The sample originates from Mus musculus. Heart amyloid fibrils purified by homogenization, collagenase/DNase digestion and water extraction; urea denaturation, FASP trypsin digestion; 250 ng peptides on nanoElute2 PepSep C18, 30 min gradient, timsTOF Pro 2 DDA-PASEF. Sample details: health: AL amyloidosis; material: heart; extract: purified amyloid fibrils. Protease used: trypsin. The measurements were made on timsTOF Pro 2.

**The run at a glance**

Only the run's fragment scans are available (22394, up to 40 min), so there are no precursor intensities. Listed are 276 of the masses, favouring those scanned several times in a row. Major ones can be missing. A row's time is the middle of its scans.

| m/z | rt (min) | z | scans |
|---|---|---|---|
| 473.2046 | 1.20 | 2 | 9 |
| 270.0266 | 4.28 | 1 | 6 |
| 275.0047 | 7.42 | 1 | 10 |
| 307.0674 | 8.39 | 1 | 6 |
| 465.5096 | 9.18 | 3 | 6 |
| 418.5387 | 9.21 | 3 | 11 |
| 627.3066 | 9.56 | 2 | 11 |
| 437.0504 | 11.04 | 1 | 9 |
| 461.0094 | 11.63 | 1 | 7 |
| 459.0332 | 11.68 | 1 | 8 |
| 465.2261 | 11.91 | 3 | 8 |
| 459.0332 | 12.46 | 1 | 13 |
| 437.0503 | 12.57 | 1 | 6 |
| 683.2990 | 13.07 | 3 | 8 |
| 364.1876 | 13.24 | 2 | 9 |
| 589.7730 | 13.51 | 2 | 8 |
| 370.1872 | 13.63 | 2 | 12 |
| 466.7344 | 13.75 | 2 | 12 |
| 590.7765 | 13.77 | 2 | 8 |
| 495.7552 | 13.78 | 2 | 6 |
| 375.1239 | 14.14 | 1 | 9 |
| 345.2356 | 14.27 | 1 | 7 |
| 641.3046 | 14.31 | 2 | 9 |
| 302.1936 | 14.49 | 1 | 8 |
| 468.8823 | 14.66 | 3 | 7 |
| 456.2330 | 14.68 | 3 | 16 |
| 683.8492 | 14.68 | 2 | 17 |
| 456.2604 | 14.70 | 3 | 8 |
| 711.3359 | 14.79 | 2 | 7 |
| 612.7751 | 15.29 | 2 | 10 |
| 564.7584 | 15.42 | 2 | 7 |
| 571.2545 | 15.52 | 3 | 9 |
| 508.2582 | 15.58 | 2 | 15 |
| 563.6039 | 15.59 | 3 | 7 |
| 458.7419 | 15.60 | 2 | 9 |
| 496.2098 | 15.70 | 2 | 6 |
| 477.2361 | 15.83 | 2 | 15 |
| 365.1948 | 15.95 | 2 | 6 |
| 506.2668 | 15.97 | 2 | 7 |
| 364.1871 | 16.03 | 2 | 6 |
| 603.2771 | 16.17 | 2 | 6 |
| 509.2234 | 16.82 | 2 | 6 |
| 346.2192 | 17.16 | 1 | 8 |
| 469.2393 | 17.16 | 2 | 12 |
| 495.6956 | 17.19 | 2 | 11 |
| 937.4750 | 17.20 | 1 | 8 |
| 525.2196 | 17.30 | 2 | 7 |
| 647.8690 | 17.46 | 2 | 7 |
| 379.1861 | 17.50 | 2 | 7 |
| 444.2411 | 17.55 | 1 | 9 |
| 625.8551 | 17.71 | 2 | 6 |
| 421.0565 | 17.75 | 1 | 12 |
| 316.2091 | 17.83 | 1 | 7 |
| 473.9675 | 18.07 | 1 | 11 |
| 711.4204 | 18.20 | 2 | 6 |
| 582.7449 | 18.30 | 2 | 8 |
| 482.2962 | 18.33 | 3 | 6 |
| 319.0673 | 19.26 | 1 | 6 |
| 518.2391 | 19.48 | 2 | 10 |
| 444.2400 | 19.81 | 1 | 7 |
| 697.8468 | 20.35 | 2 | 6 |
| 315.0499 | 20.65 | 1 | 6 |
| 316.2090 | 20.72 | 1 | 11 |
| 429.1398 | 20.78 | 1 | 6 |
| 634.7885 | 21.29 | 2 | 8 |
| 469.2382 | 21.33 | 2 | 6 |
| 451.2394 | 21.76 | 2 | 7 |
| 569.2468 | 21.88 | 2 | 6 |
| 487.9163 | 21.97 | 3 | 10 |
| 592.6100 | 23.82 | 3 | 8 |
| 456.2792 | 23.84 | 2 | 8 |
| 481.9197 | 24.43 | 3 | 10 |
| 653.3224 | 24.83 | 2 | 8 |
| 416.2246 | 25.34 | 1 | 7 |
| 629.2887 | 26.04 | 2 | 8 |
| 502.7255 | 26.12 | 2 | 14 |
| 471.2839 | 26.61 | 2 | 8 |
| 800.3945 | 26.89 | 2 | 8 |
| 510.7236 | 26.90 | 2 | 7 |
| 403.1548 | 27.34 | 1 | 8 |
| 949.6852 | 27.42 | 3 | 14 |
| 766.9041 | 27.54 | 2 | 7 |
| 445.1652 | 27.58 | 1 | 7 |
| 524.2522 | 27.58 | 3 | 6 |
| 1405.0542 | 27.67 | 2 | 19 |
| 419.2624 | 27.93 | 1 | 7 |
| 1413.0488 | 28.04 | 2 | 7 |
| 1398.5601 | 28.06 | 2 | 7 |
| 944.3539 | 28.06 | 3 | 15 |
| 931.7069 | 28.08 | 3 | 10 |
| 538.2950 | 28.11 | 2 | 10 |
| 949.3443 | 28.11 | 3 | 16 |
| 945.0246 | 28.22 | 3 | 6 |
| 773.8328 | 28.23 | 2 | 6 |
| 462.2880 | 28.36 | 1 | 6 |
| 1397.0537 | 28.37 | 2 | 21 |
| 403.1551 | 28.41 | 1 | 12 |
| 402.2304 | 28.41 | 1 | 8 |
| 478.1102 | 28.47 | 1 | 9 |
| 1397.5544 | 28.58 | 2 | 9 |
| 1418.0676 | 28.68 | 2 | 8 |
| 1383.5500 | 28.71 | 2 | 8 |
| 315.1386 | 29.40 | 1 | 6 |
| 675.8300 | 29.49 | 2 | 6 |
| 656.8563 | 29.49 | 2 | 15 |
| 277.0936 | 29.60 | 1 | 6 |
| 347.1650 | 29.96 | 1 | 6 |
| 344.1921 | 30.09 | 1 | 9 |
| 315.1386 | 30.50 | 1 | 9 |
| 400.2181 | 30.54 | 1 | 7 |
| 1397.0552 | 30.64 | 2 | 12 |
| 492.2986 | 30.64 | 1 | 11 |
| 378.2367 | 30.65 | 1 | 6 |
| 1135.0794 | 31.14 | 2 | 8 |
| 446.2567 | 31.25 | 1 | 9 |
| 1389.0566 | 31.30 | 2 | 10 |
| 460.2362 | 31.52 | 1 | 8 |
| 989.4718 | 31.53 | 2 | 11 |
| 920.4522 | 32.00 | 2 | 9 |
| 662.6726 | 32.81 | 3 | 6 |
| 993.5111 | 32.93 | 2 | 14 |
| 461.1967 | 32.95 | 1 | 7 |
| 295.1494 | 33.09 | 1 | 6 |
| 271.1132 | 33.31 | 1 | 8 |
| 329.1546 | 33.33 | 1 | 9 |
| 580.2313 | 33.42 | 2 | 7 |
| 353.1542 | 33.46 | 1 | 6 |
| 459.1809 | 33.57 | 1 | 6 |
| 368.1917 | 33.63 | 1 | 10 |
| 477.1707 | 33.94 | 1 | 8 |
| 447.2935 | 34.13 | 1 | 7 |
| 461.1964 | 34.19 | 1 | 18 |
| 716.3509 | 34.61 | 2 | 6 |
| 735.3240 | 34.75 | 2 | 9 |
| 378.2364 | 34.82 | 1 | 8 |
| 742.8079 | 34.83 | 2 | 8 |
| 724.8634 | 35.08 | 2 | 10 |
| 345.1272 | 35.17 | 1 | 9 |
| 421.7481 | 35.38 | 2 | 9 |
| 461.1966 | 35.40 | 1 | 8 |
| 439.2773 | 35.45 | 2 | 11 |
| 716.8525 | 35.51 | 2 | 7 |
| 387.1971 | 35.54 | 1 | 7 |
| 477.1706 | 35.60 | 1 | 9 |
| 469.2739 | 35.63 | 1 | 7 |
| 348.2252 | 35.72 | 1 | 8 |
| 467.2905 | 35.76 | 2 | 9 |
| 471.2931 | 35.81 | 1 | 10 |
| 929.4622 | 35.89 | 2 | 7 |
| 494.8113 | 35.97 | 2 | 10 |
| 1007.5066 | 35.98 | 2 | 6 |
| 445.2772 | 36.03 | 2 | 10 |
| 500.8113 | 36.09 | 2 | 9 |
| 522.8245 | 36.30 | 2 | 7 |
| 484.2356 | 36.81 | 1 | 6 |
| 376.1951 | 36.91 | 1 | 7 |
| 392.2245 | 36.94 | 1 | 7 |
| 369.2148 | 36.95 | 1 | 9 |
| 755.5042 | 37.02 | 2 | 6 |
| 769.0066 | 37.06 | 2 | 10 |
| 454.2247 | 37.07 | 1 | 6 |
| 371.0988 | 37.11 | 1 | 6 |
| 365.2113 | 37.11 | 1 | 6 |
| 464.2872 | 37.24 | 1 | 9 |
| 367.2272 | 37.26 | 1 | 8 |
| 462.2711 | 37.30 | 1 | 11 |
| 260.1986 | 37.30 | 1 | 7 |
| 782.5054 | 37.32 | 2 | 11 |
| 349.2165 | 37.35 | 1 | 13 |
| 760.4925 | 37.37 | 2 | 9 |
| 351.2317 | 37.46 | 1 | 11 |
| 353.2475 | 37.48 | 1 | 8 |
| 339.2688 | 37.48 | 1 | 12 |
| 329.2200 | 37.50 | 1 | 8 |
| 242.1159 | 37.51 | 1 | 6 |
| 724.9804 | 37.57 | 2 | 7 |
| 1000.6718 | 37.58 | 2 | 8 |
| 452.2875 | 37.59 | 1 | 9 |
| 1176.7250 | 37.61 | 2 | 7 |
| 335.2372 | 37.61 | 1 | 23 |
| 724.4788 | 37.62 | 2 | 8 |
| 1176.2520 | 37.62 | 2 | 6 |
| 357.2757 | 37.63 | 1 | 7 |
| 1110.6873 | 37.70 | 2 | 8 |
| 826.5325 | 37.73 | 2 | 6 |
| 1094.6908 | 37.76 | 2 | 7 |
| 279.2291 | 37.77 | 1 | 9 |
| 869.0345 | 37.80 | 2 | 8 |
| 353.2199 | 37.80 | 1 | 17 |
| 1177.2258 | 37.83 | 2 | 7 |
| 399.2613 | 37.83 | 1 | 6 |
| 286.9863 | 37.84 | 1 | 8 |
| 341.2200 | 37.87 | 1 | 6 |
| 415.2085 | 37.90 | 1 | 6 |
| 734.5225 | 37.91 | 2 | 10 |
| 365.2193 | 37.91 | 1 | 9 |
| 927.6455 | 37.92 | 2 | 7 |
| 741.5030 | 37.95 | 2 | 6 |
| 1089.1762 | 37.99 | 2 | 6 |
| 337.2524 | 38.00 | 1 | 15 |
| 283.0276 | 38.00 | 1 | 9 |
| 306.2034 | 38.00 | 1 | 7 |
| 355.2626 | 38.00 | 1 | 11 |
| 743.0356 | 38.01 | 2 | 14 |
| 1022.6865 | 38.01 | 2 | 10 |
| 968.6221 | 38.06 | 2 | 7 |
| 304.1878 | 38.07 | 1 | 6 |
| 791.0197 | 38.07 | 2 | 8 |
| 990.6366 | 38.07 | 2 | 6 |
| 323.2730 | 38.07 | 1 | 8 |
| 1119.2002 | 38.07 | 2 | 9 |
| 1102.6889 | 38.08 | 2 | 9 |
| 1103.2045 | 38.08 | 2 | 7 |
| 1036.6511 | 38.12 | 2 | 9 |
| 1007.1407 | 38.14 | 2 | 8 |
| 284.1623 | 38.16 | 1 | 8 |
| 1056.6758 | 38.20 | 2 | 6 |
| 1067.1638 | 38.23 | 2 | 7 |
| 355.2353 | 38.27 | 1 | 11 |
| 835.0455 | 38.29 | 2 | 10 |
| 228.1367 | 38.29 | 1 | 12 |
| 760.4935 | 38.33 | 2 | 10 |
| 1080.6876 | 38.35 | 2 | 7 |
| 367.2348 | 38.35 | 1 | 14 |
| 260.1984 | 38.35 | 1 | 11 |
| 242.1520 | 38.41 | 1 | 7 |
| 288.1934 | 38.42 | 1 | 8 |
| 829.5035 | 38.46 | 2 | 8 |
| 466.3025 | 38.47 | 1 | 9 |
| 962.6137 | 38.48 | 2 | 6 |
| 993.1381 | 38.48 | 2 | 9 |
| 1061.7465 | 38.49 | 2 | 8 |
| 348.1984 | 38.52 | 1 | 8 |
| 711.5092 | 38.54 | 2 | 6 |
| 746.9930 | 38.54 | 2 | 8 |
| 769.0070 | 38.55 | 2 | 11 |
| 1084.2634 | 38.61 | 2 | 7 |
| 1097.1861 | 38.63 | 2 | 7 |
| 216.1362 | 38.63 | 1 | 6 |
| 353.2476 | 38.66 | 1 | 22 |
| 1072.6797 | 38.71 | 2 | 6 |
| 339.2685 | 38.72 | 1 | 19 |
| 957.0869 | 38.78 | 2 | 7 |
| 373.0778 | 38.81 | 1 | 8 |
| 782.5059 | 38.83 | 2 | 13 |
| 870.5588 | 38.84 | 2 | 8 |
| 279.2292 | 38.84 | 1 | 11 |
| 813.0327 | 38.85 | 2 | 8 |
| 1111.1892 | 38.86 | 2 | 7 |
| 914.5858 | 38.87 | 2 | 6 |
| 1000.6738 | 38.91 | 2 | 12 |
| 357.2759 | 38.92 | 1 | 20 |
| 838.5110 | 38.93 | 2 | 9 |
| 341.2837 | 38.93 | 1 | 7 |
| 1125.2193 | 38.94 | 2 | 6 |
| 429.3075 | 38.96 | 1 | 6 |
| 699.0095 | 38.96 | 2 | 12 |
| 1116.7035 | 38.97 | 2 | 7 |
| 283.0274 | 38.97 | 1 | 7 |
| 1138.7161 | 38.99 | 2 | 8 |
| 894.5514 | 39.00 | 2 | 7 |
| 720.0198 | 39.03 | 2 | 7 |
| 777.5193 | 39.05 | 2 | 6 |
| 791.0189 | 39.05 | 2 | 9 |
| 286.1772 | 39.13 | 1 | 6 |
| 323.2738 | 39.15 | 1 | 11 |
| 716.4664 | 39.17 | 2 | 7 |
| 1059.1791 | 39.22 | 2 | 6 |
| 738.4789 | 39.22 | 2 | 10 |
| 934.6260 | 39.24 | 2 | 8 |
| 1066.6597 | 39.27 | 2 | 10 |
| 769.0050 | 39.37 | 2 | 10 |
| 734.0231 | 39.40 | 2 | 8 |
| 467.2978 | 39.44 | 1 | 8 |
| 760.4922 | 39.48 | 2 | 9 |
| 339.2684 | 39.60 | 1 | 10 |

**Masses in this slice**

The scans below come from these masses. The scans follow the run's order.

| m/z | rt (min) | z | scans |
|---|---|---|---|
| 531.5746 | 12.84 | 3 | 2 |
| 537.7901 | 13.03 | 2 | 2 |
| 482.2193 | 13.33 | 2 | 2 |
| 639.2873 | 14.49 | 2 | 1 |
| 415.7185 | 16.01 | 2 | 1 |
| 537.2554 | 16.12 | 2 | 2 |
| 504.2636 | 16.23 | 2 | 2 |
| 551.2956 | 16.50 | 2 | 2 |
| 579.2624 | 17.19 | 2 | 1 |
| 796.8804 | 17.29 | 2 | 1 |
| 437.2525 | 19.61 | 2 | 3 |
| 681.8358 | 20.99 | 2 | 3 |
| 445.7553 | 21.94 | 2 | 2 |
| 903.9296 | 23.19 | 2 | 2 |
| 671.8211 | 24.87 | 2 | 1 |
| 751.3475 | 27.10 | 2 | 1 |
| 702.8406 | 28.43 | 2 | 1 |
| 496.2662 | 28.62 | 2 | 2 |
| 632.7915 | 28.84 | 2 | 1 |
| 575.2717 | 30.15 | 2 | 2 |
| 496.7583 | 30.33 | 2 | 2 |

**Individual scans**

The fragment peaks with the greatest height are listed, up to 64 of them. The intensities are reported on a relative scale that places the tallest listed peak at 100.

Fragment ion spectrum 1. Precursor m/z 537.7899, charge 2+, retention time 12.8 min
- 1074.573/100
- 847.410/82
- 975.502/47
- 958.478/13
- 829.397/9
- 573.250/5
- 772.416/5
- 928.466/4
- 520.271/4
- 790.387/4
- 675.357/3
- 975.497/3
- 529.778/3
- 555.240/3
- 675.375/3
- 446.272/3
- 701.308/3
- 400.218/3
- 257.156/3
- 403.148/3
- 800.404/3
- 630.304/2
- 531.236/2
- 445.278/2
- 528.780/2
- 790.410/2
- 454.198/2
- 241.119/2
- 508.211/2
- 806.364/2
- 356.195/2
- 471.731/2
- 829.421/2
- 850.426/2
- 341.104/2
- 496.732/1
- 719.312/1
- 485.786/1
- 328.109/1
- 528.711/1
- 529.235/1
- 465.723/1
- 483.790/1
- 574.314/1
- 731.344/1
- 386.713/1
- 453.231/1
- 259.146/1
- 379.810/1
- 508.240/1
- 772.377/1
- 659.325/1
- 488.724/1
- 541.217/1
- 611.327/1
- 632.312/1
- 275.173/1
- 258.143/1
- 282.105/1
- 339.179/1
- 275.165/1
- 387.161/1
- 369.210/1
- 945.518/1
Proposed peptide: VKGN[+0.9840]TEGLQK - 0.99
Peaks accounted for: y2-NH3 (258.143) | y2 (275.173) | b4 (400.218) | y4 (445.278) | precursor-H2O^2 (528.780) | y5 (574.314) | b6 (630.304) | y6 (675.357) | y7-H2O (772.377) | a8 (772.416) | y7 (790.387) | b8 (800.404) | y8-H2O (829.397) | y8 (847.410) | b9 (928.466) | y9-NH3 (958.478) | y9 (975.502) | precursor (1074.573)

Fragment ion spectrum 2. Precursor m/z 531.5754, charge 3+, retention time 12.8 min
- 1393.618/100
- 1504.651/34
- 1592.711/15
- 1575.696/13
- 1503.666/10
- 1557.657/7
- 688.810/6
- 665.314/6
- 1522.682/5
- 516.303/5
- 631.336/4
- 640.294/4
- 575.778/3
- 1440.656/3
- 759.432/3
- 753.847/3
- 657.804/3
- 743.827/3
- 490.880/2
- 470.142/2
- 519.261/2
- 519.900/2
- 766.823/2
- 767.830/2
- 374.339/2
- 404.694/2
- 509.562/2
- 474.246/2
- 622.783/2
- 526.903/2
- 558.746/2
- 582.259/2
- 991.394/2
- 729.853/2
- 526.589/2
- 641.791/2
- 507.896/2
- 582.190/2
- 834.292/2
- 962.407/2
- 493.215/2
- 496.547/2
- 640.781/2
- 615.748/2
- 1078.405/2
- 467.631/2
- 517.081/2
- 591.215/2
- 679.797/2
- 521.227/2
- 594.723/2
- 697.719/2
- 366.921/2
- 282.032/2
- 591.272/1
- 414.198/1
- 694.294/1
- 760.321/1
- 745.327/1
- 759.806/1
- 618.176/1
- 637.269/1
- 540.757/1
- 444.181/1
Proposed peptide: AQNEDM[+15.9949]EKDLQQK - 0.85
Peaks accounted for: y12^3 (507.896) | y9^2 (575.778) | y5 (631.336) | y10^2 (640.294) | y11-NH3^2 (688.810) | y6 (759.432) | b7 (834.292) | b8 (962.407) | y11 (1393.618) | y12-H2O (1503.666) | y12-NH3 (1504.651) | precursor (1592.711)

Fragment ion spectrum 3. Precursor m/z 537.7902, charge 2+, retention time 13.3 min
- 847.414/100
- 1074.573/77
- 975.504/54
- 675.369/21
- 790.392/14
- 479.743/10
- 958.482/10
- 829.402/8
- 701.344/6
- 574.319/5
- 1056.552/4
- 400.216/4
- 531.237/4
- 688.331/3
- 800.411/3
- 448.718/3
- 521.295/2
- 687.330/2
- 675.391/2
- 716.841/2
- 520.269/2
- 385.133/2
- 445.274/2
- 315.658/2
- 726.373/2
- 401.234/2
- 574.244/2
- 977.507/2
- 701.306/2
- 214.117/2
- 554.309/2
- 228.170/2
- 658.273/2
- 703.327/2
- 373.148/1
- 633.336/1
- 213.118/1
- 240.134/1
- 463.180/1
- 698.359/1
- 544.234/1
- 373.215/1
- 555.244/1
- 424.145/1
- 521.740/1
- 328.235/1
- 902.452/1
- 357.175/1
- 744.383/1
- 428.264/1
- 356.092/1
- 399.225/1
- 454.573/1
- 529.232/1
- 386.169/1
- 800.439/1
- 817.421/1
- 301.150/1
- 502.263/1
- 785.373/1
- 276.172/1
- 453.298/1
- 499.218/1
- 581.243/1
Same precursor as scan 1 and at about the same time. The peaks in common include that scan's b4, b8, y4, y5, y6, y7, y8 and y9.
Proposed peptide: VKGN[+0.9840]TEGLQK - 0.99
Peaks accounted for: b2 (228.170) | internal KGN[+0.9840] (301.150) | b6^2 (315.658) | b4 (400.216) | y4 (445.274) | y9-NH3^2 (479.743) | y5 (574.319) | y6 (675.369) | b7 (687.330) | y7 (790.392) | b8 (800.411) | y8-H2O (829.402) | y8 (847.414) | y9-NH3 (958.482) | y9 (975.504) | precursor (1074.573)

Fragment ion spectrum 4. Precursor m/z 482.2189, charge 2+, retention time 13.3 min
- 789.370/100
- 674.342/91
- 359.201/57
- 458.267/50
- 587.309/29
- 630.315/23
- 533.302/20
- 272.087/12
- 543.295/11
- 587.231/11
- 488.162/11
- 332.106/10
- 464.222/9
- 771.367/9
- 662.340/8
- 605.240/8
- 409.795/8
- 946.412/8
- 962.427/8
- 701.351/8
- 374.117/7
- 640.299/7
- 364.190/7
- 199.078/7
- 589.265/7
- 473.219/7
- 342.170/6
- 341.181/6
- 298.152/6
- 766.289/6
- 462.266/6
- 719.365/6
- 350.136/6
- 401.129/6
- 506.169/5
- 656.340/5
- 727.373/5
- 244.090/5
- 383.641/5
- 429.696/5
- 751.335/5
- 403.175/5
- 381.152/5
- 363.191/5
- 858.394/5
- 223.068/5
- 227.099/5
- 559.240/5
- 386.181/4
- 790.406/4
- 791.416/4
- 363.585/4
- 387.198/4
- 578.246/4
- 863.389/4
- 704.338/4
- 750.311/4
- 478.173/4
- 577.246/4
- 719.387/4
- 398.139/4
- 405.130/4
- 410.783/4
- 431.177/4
Proposed peptide: SSDSEVPSR - 0.99
Peaks accounted for: b3-H2O (272.087) | internal DSE (332.106) | y3-NH3 (342.170) | y3 (359.201) | y7-H2O^2 (386.181) | y8-H2O^2 (429.696) | internal DSEV (431.177) | y4 (458.267) | a5 (478.173) | b5-H2O (488.162) | b5 (506.169) | a6 (577.246) | b6-H2O (587.231) | y5 (587.309) | b6 (605.240) | y6 (674.342) | y7 (789.370) | y8-H2O (858.394)

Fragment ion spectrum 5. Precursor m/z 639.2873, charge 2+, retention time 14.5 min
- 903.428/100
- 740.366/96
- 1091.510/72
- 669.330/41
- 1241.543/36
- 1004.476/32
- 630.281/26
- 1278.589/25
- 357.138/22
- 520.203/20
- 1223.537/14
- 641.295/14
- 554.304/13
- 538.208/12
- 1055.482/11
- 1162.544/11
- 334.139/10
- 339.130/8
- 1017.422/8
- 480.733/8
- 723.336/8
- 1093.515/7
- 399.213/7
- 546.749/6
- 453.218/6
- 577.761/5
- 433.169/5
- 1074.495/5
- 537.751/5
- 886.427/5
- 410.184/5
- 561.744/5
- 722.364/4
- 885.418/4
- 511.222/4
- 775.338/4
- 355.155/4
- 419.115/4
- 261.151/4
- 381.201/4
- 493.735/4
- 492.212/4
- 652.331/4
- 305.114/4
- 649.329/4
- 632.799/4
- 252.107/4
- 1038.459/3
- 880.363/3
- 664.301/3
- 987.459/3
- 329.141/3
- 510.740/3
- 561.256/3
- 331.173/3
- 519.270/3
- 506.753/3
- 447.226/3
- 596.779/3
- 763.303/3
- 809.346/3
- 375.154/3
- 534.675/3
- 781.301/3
Proposed peptide: DASTYADGVHNK - 0.99
Peaks accounted for: internal HN (252.107) | y2 (261.151) | b4-H2O (357.138) | b4 (375.154) | y9-H2O^2 (493.735) | b5-H2O (520.203) | y10-NH3^2 (537.751) | b5 (538.208) | y5 (554.304) | precursor-H2O^2 (630.281) | y6 (669.330) | y7-H2O (722.364) | y7-NH3 (723.336) | y7 (740.366) | b8 (781.301) | b9 (880.363) | y8-H2O (885.418) | y8 (903.428) | y9-NH3 (987.459) | y9 (1004.476) | b10 (1017.422) | y10-NH3 (1074.495) | y10 (1091.510) | y11 (1162.544)

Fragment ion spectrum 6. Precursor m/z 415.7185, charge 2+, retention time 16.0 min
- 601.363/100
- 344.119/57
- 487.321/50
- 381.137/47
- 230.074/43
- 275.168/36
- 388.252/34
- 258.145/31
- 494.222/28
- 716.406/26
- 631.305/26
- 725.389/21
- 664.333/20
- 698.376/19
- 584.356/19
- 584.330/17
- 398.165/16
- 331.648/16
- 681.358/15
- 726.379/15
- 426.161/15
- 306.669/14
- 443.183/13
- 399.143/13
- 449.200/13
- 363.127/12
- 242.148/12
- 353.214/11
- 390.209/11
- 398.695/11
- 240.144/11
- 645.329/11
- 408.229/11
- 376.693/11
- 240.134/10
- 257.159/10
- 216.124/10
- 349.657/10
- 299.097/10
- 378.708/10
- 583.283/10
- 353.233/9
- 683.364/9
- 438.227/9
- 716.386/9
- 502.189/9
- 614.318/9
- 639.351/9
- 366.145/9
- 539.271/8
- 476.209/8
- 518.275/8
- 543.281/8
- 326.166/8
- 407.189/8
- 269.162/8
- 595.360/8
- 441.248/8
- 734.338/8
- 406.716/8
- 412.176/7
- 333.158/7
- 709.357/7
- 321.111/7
Proposed peptide: DNNVLQK - 0.80
Peaks accounted for: b2 (230.074) | y2-H2O (257.159) | y2-NH3 (258.145) | y2 (275.168) | b3 (344.119) | y3 (388.252) | precursor-H2O^2 (406.716) | b4-NH3 (426.161) | b4 (443.183) | y4 (487.321) | y5-NH3 (584.330) | y5 (601.363) | y6-NH3 (698.376)

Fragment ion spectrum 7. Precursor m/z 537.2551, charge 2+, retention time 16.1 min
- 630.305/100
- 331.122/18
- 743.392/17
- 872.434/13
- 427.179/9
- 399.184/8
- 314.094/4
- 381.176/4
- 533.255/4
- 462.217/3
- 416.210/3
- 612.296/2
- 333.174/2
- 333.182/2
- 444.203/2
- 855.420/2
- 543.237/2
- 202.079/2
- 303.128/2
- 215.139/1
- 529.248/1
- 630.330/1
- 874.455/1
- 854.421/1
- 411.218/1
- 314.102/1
Proposed peptide: SNELPAEEGK - 0.99
Peaks accounted for: b2 (202.079) | a3 (303.128) | b3-NH3 (314.102) | b3 (331.122) | y3 (333.174) | a4 (416.210) | b4-NH3 (427.179) | b4 (444.203) | y4 (462.217) | y5 (533.255) | b6 (612.296) | y6 (630.305) | y7 (743.392) | y8-H2O (854.421) | y8 (872.434)

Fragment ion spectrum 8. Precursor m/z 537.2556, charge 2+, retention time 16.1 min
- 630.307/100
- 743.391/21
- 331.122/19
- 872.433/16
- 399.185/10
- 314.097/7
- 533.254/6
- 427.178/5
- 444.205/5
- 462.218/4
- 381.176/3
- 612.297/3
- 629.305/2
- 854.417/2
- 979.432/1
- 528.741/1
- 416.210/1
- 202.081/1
The same precursor as scan 7 and at about the same time. The peaks in common include that scan's b3, b4, b6, y4, y5, y6, y7 and y8.
Proposed peptide: SNELPAEEGK - 0.99
Peaks accounted for: b2 (202.081) | b3-NH3 (314.097) | b3 (331.122) | a4 (416.210) | b4-NH3 (427.178) | b4 (444.205) | y4 (462.218) | precursor-NH3^2 (528.741) | y5 (533.254) | b6 (612.297) | y6 (630.307) | y7 (743.391) | y8-H2O (854.417) | y8 (872.433)

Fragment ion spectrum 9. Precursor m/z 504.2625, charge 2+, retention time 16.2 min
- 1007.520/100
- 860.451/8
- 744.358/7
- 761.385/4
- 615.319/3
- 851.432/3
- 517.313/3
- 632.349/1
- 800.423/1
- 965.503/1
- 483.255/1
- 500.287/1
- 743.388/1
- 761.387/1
Proposed peptide: FVEDVSRR - 0.99
Peaks accounted for: y4-NH3 (500.287) | y4 (517.313) | y5-NH3 (615.319) | y5 (632.349) | y6-H2O (743.388) | y6-NH3 (744.358) | y6 (761.387) | y7 (860.451) | precursor (1007.520)

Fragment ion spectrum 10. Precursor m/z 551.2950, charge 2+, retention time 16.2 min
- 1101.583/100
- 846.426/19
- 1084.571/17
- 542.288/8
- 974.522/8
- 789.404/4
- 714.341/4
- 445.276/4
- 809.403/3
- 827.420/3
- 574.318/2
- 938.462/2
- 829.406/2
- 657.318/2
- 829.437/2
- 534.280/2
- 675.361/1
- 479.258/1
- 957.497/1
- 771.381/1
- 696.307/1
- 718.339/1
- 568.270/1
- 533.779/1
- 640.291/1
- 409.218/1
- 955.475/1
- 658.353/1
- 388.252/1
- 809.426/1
Compared with scan 3, this peptide measures about 27.01 Da heavier. Shared peaks include scan 3's y4, y5 and y6. Shifted by that mass: that scan's b7 to 714.341, b8 to 827.420.
Proposed peptide: [+27.9949]-VKGNTEGLQK - 0.90
Peaks accounted for: y3 (388.252) | b4-H2O (409.218) | y4 (445.276) | y9-NH3^2 (479.258) | precursor-H2O^2 (542.288) | y5 (574.318) | b6-NH3 (640.291) | b6 (657.318) | y6 (675.361) | b7 (714.341) | y7-H2O (771.381) | y7 (789.404) | b8-H2O (809.403) | b8 (827.420) | y8-NH3 (829.406) | y8 (846.426) | b9-NH3 (938.462) | b9 (955.475) | y9-NH3 (957.497) | y9 (974.522) | precursor (1101.583)

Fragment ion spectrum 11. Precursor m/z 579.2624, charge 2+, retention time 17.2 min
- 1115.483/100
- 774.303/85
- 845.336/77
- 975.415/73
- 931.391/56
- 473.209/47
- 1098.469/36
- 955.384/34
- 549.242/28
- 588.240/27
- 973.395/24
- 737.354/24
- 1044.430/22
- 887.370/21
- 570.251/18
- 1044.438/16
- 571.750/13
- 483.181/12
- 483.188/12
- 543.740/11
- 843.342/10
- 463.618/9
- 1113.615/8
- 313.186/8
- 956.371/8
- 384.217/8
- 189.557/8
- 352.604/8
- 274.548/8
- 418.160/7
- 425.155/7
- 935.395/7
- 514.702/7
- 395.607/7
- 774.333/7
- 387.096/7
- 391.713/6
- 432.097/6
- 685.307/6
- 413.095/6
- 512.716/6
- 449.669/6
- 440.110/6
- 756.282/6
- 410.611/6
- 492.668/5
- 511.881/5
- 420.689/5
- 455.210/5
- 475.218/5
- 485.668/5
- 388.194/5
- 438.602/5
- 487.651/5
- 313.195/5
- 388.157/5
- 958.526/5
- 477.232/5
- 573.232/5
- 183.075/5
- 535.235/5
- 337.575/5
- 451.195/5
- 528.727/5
Proposed peptide: IAQAGEDPHGY - 0.99
Peaks accounted for: b3 (313.186) | b4 (384.217) | y4 (473.209) | precursor-H2O^2 (570.251) | y5 (588.240) | b7 (685.307) | y7-H2O (756.282) | y7 (774.303) | y8 (845.336) | y9-H2O (955.384) | y9-NH3 (956.371) | y9 (973.395) | y10 (1044.438)

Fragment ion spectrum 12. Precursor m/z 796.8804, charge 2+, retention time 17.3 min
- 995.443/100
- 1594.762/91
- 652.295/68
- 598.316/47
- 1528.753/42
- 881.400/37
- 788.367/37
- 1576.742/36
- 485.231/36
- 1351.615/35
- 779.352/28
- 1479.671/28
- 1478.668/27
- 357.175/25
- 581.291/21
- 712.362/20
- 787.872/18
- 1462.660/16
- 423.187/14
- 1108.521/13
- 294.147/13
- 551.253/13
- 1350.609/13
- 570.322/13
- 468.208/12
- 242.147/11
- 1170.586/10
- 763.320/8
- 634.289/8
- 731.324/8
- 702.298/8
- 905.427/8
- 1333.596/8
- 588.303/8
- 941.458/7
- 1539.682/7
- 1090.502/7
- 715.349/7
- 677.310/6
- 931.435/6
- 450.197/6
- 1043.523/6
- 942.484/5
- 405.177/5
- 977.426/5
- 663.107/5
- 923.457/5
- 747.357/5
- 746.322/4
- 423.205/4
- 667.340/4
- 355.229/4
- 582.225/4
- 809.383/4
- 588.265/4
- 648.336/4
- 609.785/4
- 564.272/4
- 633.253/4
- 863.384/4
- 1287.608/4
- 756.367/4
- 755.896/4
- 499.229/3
Proposed peptide: LQDQINTQTQEM[+15.9949]K - 0.99
Peaks accounted for: b2 (242.147) | y2 (294.147) | b3 (357.175) | y3-H2O (405.177) | y3 (423.187) | b4-NH3 (468.208) | b4 (485.231) | y4 (551.253) | a5 (570.322) | b5-NH3 (581.291) | b5 (598.316) | y10-H2O^2 (609.785) | y5-H2O (634.289) | y5 (652.295) | b6 (712.362) | y12-H2O^2 (731.324) | y6-NH3 (763.320) | precursor-H2O^2 (787.872) | precursor-NH3^2 (788.367) | y7-H2O (863.384) | y7 (881.400) | b8-H2O (923.457) | b8 (941.458) | y8-H2O (977.426) | y8 (995.443) | y9-H2O (1090.502) | y9 (1108.521) | b10 (1170.586) | y11-CH4SO (1287.608) | y11-H2O (1333.596) | y11 (1351.615) | y12-NH3 (1462.660) | y12 (1479.671)

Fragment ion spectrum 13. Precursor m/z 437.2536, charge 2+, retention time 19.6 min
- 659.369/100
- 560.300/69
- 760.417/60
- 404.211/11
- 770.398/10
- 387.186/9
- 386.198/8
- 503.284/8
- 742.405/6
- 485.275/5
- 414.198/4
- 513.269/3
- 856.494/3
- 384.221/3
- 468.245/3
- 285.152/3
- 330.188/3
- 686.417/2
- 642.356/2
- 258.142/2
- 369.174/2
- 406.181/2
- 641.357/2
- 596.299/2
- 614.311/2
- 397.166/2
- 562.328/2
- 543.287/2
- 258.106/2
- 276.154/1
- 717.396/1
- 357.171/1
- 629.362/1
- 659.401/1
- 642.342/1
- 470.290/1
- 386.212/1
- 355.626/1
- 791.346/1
Proposed peptide: LTVGVQEK - 0.99
Peaks accounted for: internal QE (258.106) | y2-H2O (258.142) | y2 (276.154) | internal GVQ (285.152) | y6^2 (330.188) | internal VGVQ (384.221) | y3-H2O (386.198) | y3-NH3 (387.186) | y3 (404.211) | internal GVQE (414.198) | b5 (470.290) | y4 (503.284) | y5 (560.300) | y6-H2O (641.357) | y6-NH3 (642.342) | y6 (659.369) | y7-H2O (742.405) | y7 (760.417)

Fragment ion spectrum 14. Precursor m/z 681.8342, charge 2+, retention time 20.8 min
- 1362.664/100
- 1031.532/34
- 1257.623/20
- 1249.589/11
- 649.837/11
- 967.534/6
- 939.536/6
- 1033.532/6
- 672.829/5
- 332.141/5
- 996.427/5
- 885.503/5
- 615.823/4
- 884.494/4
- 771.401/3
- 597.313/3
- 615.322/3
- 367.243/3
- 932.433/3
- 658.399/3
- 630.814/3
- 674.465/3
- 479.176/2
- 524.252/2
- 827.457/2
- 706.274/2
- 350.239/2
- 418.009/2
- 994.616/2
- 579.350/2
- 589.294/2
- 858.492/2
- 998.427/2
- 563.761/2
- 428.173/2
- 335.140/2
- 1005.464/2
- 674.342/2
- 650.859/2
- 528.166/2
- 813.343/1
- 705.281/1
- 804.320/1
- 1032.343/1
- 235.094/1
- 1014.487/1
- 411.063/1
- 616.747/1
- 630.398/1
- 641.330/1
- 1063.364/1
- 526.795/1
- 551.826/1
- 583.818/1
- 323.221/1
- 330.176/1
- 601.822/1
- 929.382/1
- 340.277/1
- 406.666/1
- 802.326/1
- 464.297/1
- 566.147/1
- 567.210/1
Proposed peptide: LPRPPPPEM[+15.9949]PES - 0.99
Peaks accounted for: y2 (235.094) | y3 (332.141) | b3 (367.243) | b4 (464.297) | y4 (479.176) | precursor-CH4SO^2 (649.837) | b6 (658.399) | precursor-H2O^2 (672.829) | y6 (705.281) | y7 (802.326) | b8 (884.494) | y9-CH4SO (932.433) | b9-CH4SO (967.534) | y9 (996.427) | b9-NH3 (1014.487) | b9 (1031.532) | y11 (1249.589) | b11 (1257.623) | precursor (1362.664)

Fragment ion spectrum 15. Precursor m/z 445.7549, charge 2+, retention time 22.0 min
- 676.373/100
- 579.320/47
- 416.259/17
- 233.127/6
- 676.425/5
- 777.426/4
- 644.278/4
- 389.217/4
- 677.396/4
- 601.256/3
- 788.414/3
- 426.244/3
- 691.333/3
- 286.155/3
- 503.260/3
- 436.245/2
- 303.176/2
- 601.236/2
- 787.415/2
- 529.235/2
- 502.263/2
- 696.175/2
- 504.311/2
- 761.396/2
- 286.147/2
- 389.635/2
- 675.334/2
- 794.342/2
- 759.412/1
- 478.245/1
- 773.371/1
Proposed peptide: LTPYIQR - 0.99
Peaks accounted for: y2-NH3 (286.147) | y2 (303.176) | y6^2 (389.217) | y3 (416.259) | internal PYIQ (502.263) | y4 (579.320) | y5 (676.373) | y6-H2O (759.412) | y6 (777.426)

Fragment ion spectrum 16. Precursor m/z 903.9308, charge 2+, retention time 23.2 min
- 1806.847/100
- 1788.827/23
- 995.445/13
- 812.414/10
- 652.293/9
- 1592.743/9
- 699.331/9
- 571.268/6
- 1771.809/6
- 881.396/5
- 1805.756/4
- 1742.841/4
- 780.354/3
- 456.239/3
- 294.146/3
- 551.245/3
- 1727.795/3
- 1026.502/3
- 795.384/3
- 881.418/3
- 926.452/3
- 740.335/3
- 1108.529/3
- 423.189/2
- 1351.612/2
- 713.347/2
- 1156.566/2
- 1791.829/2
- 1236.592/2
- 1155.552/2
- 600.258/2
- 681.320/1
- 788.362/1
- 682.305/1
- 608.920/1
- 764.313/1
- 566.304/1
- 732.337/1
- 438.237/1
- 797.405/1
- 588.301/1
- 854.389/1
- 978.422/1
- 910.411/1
Compared with scan 12, the neutral mass is about 214.10 Da heavier. Recurring here: scan 12's y2, y3, y4, y5, y7, y8, y9 and y11. Moved by the same mass: that scan's b2 to 456.239 (b4 here), b3 to 571.268 (b5 here), b4 to 699.331 (b6 here), b5 to 812.414 (b7 here), b6 to 926.452 (b8 here).
Proposed peptide: VDLQDQINTQTQEM[+15.9949]K - 0.99
Peaks accounted for: y2 (294.146) | y3 (423.189) | b4-H2O (438.237) | b4 (456.239) | y4 (551.245) | b5 (571.268) | y5 (652.293) | b6-H2O (681.320) | b6-NH3 (682.305) | b6 (699.331) | y12^2 (740.335) | y6 (780.354) | y13-NH3^2 (788.362) | b7-NH3 (795.384) | b7 (812.414) | y14^2 (854.389) | y7 (881.396) | b8 (926.452) | y8-NH3 (978.422) | y8 (995.445) | y9 (1108.529) | b10 (1155.552) | y10 (1236.592) | y11 (1351.612) | y13 (1592.743) | precursor (1806.847)

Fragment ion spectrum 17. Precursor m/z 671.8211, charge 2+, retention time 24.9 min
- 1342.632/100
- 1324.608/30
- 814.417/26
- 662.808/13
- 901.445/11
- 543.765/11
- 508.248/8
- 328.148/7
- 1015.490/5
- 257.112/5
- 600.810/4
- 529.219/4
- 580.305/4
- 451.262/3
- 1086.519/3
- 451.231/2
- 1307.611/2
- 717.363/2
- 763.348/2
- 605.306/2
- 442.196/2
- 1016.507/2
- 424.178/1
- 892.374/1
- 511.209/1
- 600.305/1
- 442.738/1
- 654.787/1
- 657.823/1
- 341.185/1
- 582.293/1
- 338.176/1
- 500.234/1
Proposed peptide: [+27.9949]-DIANSPHELYR - 0.80
Peaks accounted for: b2 (257.112) | b3 (328.148) | y2 (338.176) | b4-H2O (424.178) | b4 (442.196) | y7^2 (451.231) | y3 (451.262) | y8^2 (508.248) | b5-H2O (511.209) | b5 (529.219) | y9^2 (543.765) | y4 (580.305) | y10^2 (600.305) | precursor-H2O^2 (662.808) | y5 (717.363) | y6 (814.417) | b8 (892.374) | y7 (901.445) | y8 (1015.490) | y9 (1086.519) | precursor (1342.632)

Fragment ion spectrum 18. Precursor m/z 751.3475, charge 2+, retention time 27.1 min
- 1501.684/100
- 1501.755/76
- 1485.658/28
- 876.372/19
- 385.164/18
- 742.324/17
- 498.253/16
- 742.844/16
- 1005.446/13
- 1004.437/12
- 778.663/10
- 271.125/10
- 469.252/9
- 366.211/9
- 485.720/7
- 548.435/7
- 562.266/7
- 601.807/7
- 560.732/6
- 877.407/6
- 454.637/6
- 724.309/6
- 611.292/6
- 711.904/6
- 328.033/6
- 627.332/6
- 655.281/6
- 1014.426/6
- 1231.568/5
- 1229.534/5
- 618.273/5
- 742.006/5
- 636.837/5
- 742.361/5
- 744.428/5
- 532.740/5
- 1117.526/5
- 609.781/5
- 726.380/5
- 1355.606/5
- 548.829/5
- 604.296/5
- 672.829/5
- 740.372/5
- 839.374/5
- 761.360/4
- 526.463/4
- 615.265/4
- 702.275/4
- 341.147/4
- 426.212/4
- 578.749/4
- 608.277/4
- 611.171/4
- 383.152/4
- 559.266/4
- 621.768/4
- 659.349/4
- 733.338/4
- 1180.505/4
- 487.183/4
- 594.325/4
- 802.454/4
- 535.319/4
Proposed peptide: [+27.9949]-EINLQDYEGHQK - 0.90
Peaks accounted for: b2 (271.125) | b3 (385.164) | y4 (469.252) | b4 (498.253) | y9^2 (559.266) | y11^2 (672.829) | b6-NH3 (724.309) | precursor-NH3^2 (742.844) | y6 (761.360) | y7 (876.372) | y8 (1004.437) | y8+i (1005.446) | y9 (1117.526) | y10 (1231.568) | b11 (1355.606) | precursor (1501.684)

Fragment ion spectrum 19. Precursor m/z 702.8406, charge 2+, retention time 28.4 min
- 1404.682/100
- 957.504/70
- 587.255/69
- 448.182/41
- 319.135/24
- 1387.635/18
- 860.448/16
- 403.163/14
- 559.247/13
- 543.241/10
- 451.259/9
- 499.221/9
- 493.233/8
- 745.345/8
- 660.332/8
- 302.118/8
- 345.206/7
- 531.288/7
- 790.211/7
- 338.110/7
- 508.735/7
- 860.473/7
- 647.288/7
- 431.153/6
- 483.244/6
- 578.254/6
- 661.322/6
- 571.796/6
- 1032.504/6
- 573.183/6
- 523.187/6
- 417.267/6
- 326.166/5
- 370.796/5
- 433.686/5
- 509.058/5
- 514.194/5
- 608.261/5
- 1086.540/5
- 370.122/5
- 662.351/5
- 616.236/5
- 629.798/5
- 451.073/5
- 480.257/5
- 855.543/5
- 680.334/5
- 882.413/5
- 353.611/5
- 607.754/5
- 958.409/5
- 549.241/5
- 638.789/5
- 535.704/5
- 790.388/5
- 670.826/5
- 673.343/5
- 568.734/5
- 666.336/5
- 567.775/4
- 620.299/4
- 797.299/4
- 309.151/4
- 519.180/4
Proposed peptide: FGNEPTVEWTPK - 0.85
Peaks accounted for: b3-NH3 (302.118) | b3 (319.135) | y3 (345.206) | b4-NH3 (431.153) | b4 (448.182) | y4 (531.288) | y11-H2O^2 (620.299) | y5 (660.332) | b7 (745.345) | y7 (860.448) | y8 (957.504) | y9 (1086.540)

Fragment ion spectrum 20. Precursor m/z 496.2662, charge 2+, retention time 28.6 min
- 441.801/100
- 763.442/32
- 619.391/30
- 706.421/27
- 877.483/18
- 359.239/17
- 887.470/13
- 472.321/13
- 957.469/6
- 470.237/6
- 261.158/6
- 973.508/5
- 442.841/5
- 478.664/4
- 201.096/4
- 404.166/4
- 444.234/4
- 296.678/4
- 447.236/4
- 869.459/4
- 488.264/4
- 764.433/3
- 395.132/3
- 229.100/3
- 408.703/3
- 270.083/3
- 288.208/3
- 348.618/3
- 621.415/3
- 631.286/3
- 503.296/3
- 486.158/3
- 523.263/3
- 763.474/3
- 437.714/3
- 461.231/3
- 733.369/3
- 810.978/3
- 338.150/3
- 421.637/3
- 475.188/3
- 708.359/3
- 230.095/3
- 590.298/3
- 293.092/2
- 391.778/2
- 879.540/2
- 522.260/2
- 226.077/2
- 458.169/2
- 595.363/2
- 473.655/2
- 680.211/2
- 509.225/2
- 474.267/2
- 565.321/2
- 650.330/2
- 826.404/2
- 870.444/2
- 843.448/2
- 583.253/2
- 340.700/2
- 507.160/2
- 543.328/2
Proposed peptide: NNGSFLAIR - 0.99
Peaks accounted for: a2 (201.096) | y3 (359.239) | y4 (472.321) | y5 (619.391) | y6 (706.421) | y7 (763.442) | y8 (877.483)

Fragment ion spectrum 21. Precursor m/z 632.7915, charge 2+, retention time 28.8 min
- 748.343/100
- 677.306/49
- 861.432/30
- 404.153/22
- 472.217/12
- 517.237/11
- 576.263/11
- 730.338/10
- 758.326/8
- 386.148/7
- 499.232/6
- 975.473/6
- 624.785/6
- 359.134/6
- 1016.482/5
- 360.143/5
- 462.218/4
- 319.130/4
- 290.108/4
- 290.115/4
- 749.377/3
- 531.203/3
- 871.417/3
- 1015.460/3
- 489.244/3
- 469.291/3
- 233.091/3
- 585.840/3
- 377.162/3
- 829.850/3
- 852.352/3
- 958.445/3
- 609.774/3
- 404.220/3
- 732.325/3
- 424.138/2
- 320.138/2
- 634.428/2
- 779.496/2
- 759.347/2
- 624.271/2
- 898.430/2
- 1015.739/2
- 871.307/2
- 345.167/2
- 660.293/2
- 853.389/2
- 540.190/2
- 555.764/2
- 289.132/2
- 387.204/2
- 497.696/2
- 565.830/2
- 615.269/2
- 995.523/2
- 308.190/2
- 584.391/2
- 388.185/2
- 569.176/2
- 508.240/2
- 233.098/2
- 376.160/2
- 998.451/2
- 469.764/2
Proposed peptide: [+27.9949]-GFGNIATNEDAK - 0.85
Peaks accounted for: b2 (233.091) | b3 (290.115) | a4 (376.160) | b4-H2O (386.148) | b4 (404.153) | y4 (462.218) | a5 (489.244) | b5-H2O (499.232) | y10-NH3^2 (508.240) | b5 (517.237) | y5 (576.263) | precursor-NH3^2 (624.271) | y6-NH3 (660.293) | y6 (677.306) | y7-H2O (730.338) | y7 (748.343) | y8 (861.432) | y9-NH3 (958.445) | y9 (975.473) | y10-NH3 (1015.460)

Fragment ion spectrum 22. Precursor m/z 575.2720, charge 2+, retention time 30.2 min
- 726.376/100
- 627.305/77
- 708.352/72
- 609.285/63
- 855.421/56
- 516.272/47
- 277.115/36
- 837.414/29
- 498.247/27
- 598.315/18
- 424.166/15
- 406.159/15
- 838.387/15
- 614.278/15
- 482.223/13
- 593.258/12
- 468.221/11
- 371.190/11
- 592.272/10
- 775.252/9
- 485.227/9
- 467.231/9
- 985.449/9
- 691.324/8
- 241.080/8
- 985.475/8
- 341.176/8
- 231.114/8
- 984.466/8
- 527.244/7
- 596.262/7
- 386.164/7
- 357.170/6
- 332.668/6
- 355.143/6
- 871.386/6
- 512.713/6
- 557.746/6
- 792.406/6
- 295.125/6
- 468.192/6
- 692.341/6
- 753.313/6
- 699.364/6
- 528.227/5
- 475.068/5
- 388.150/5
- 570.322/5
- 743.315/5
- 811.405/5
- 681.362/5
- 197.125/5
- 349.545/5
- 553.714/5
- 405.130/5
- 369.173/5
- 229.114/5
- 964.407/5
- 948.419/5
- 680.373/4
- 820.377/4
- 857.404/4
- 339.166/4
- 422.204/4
Proposed peptide: QLEQQVEEF - 0.99
Peaks accounted for: y2-H2O (277.115) | y2 (295.125) | b3 (371.190) | internal EQQ (386.164) | y3-H2O (406.159) | y3 (424.166) | b4-NH3 (482.223) | b5-H2O (609.285) | b5 (627.305) | b6-H2O (708.352) | b6 (726.376) | b7-H2O (837.414) | b7-NH3 (838.387) | b7 (855.421) | b8 (984.466) | b8+i (985.475)

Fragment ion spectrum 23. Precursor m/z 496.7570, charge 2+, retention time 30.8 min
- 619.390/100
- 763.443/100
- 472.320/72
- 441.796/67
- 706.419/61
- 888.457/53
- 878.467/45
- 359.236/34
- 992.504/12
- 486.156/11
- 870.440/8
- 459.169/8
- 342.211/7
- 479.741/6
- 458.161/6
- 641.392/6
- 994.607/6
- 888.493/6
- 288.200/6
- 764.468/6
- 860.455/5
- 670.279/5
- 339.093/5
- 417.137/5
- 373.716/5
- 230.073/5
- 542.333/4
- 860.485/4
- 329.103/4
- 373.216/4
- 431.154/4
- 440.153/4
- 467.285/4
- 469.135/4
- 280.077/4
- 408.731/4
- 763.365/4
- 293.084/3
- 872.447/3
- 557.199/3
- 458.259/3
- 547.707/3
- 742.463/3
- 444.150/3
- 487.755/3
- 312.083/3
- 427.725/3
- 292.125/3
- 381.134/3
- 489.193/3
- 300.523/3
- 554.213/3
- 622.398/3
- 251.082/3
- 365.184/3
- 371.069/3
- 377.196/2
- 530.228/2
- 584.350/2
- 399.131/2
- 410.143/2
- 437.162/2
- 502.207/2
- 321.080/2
Against scan 20, this peptide measures about 0.98 Da heavier. Recurring here: that scan's y3, y4, y5, y6 and y7. Shifted by that mass: that scan's y8 to 878.467.
Proposed peptide: NN[+0.9840]GSFLAIR - 0.99
Peaks accounted for: b2 (230.073) | y2 (288.200) | internal GSF (292.125) | y3-NH3 (342.211) | y3 (359.236) | y7-H2O^2 (373.216) | y7-NH3^2 (373.716) | y4 (472.320) | precursor-H2O^2 (487.755) | y5 (619.390) | y6 (706.419) | y7 (763.443) | y8-H2O (860.455) | y8 (878.467) | precursor (992.504)

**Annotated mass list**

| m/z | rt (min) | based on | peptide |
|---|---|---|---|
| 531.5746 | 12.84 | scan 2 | AQNEDM[+15.9949]EKDLQQK |
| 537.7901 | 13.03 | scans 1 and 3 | VKGN[+0.9840]TEGLQK |
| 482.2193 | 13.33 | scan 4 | SSDSEVPSR |
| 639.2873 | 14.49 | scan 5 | DASTYADGVHNK |
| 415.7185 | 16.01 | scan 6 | DNNVLQK (uncertain) |
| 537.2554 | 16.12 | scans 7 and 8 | SNELPAEEGK |
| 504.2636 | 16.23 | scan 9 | FVEDVSRR |
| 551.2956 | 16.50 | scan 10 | [+27.9949]-VKGNTEGLQK |
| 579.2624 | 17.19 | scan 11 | IAQAGEDPHGY |
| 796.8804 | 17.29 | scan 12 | LQDQINTQTQEM[+15.9949]K |
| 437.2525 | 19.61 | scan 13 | LTVGVQEK |
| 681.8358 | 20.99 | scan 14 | LPRPPPPEM[+15.9949]PES |
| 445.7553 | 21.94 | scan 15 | LTPYIQR |
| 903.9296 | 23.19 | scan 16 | VDLQDQINTQTQEM[+15.9949]K |
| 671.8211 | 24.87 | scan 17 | [+27.9949]-DIANSPHELYR (uncertain) |
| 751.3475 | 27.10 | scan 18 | [+27.9949]-EINLQDYEGHQK |
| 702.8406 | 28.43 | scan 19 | FGNEPTVEWTPK |
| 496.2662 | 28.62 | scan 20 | NNGSFLAIR |
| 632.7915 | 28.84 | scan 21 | [+27.9949]-GFGNIATNEDAK |
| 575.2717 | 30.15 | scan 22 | QLEQQVEEF |
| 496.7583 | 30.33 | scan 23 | NN[+0.9840]GSFLAIR |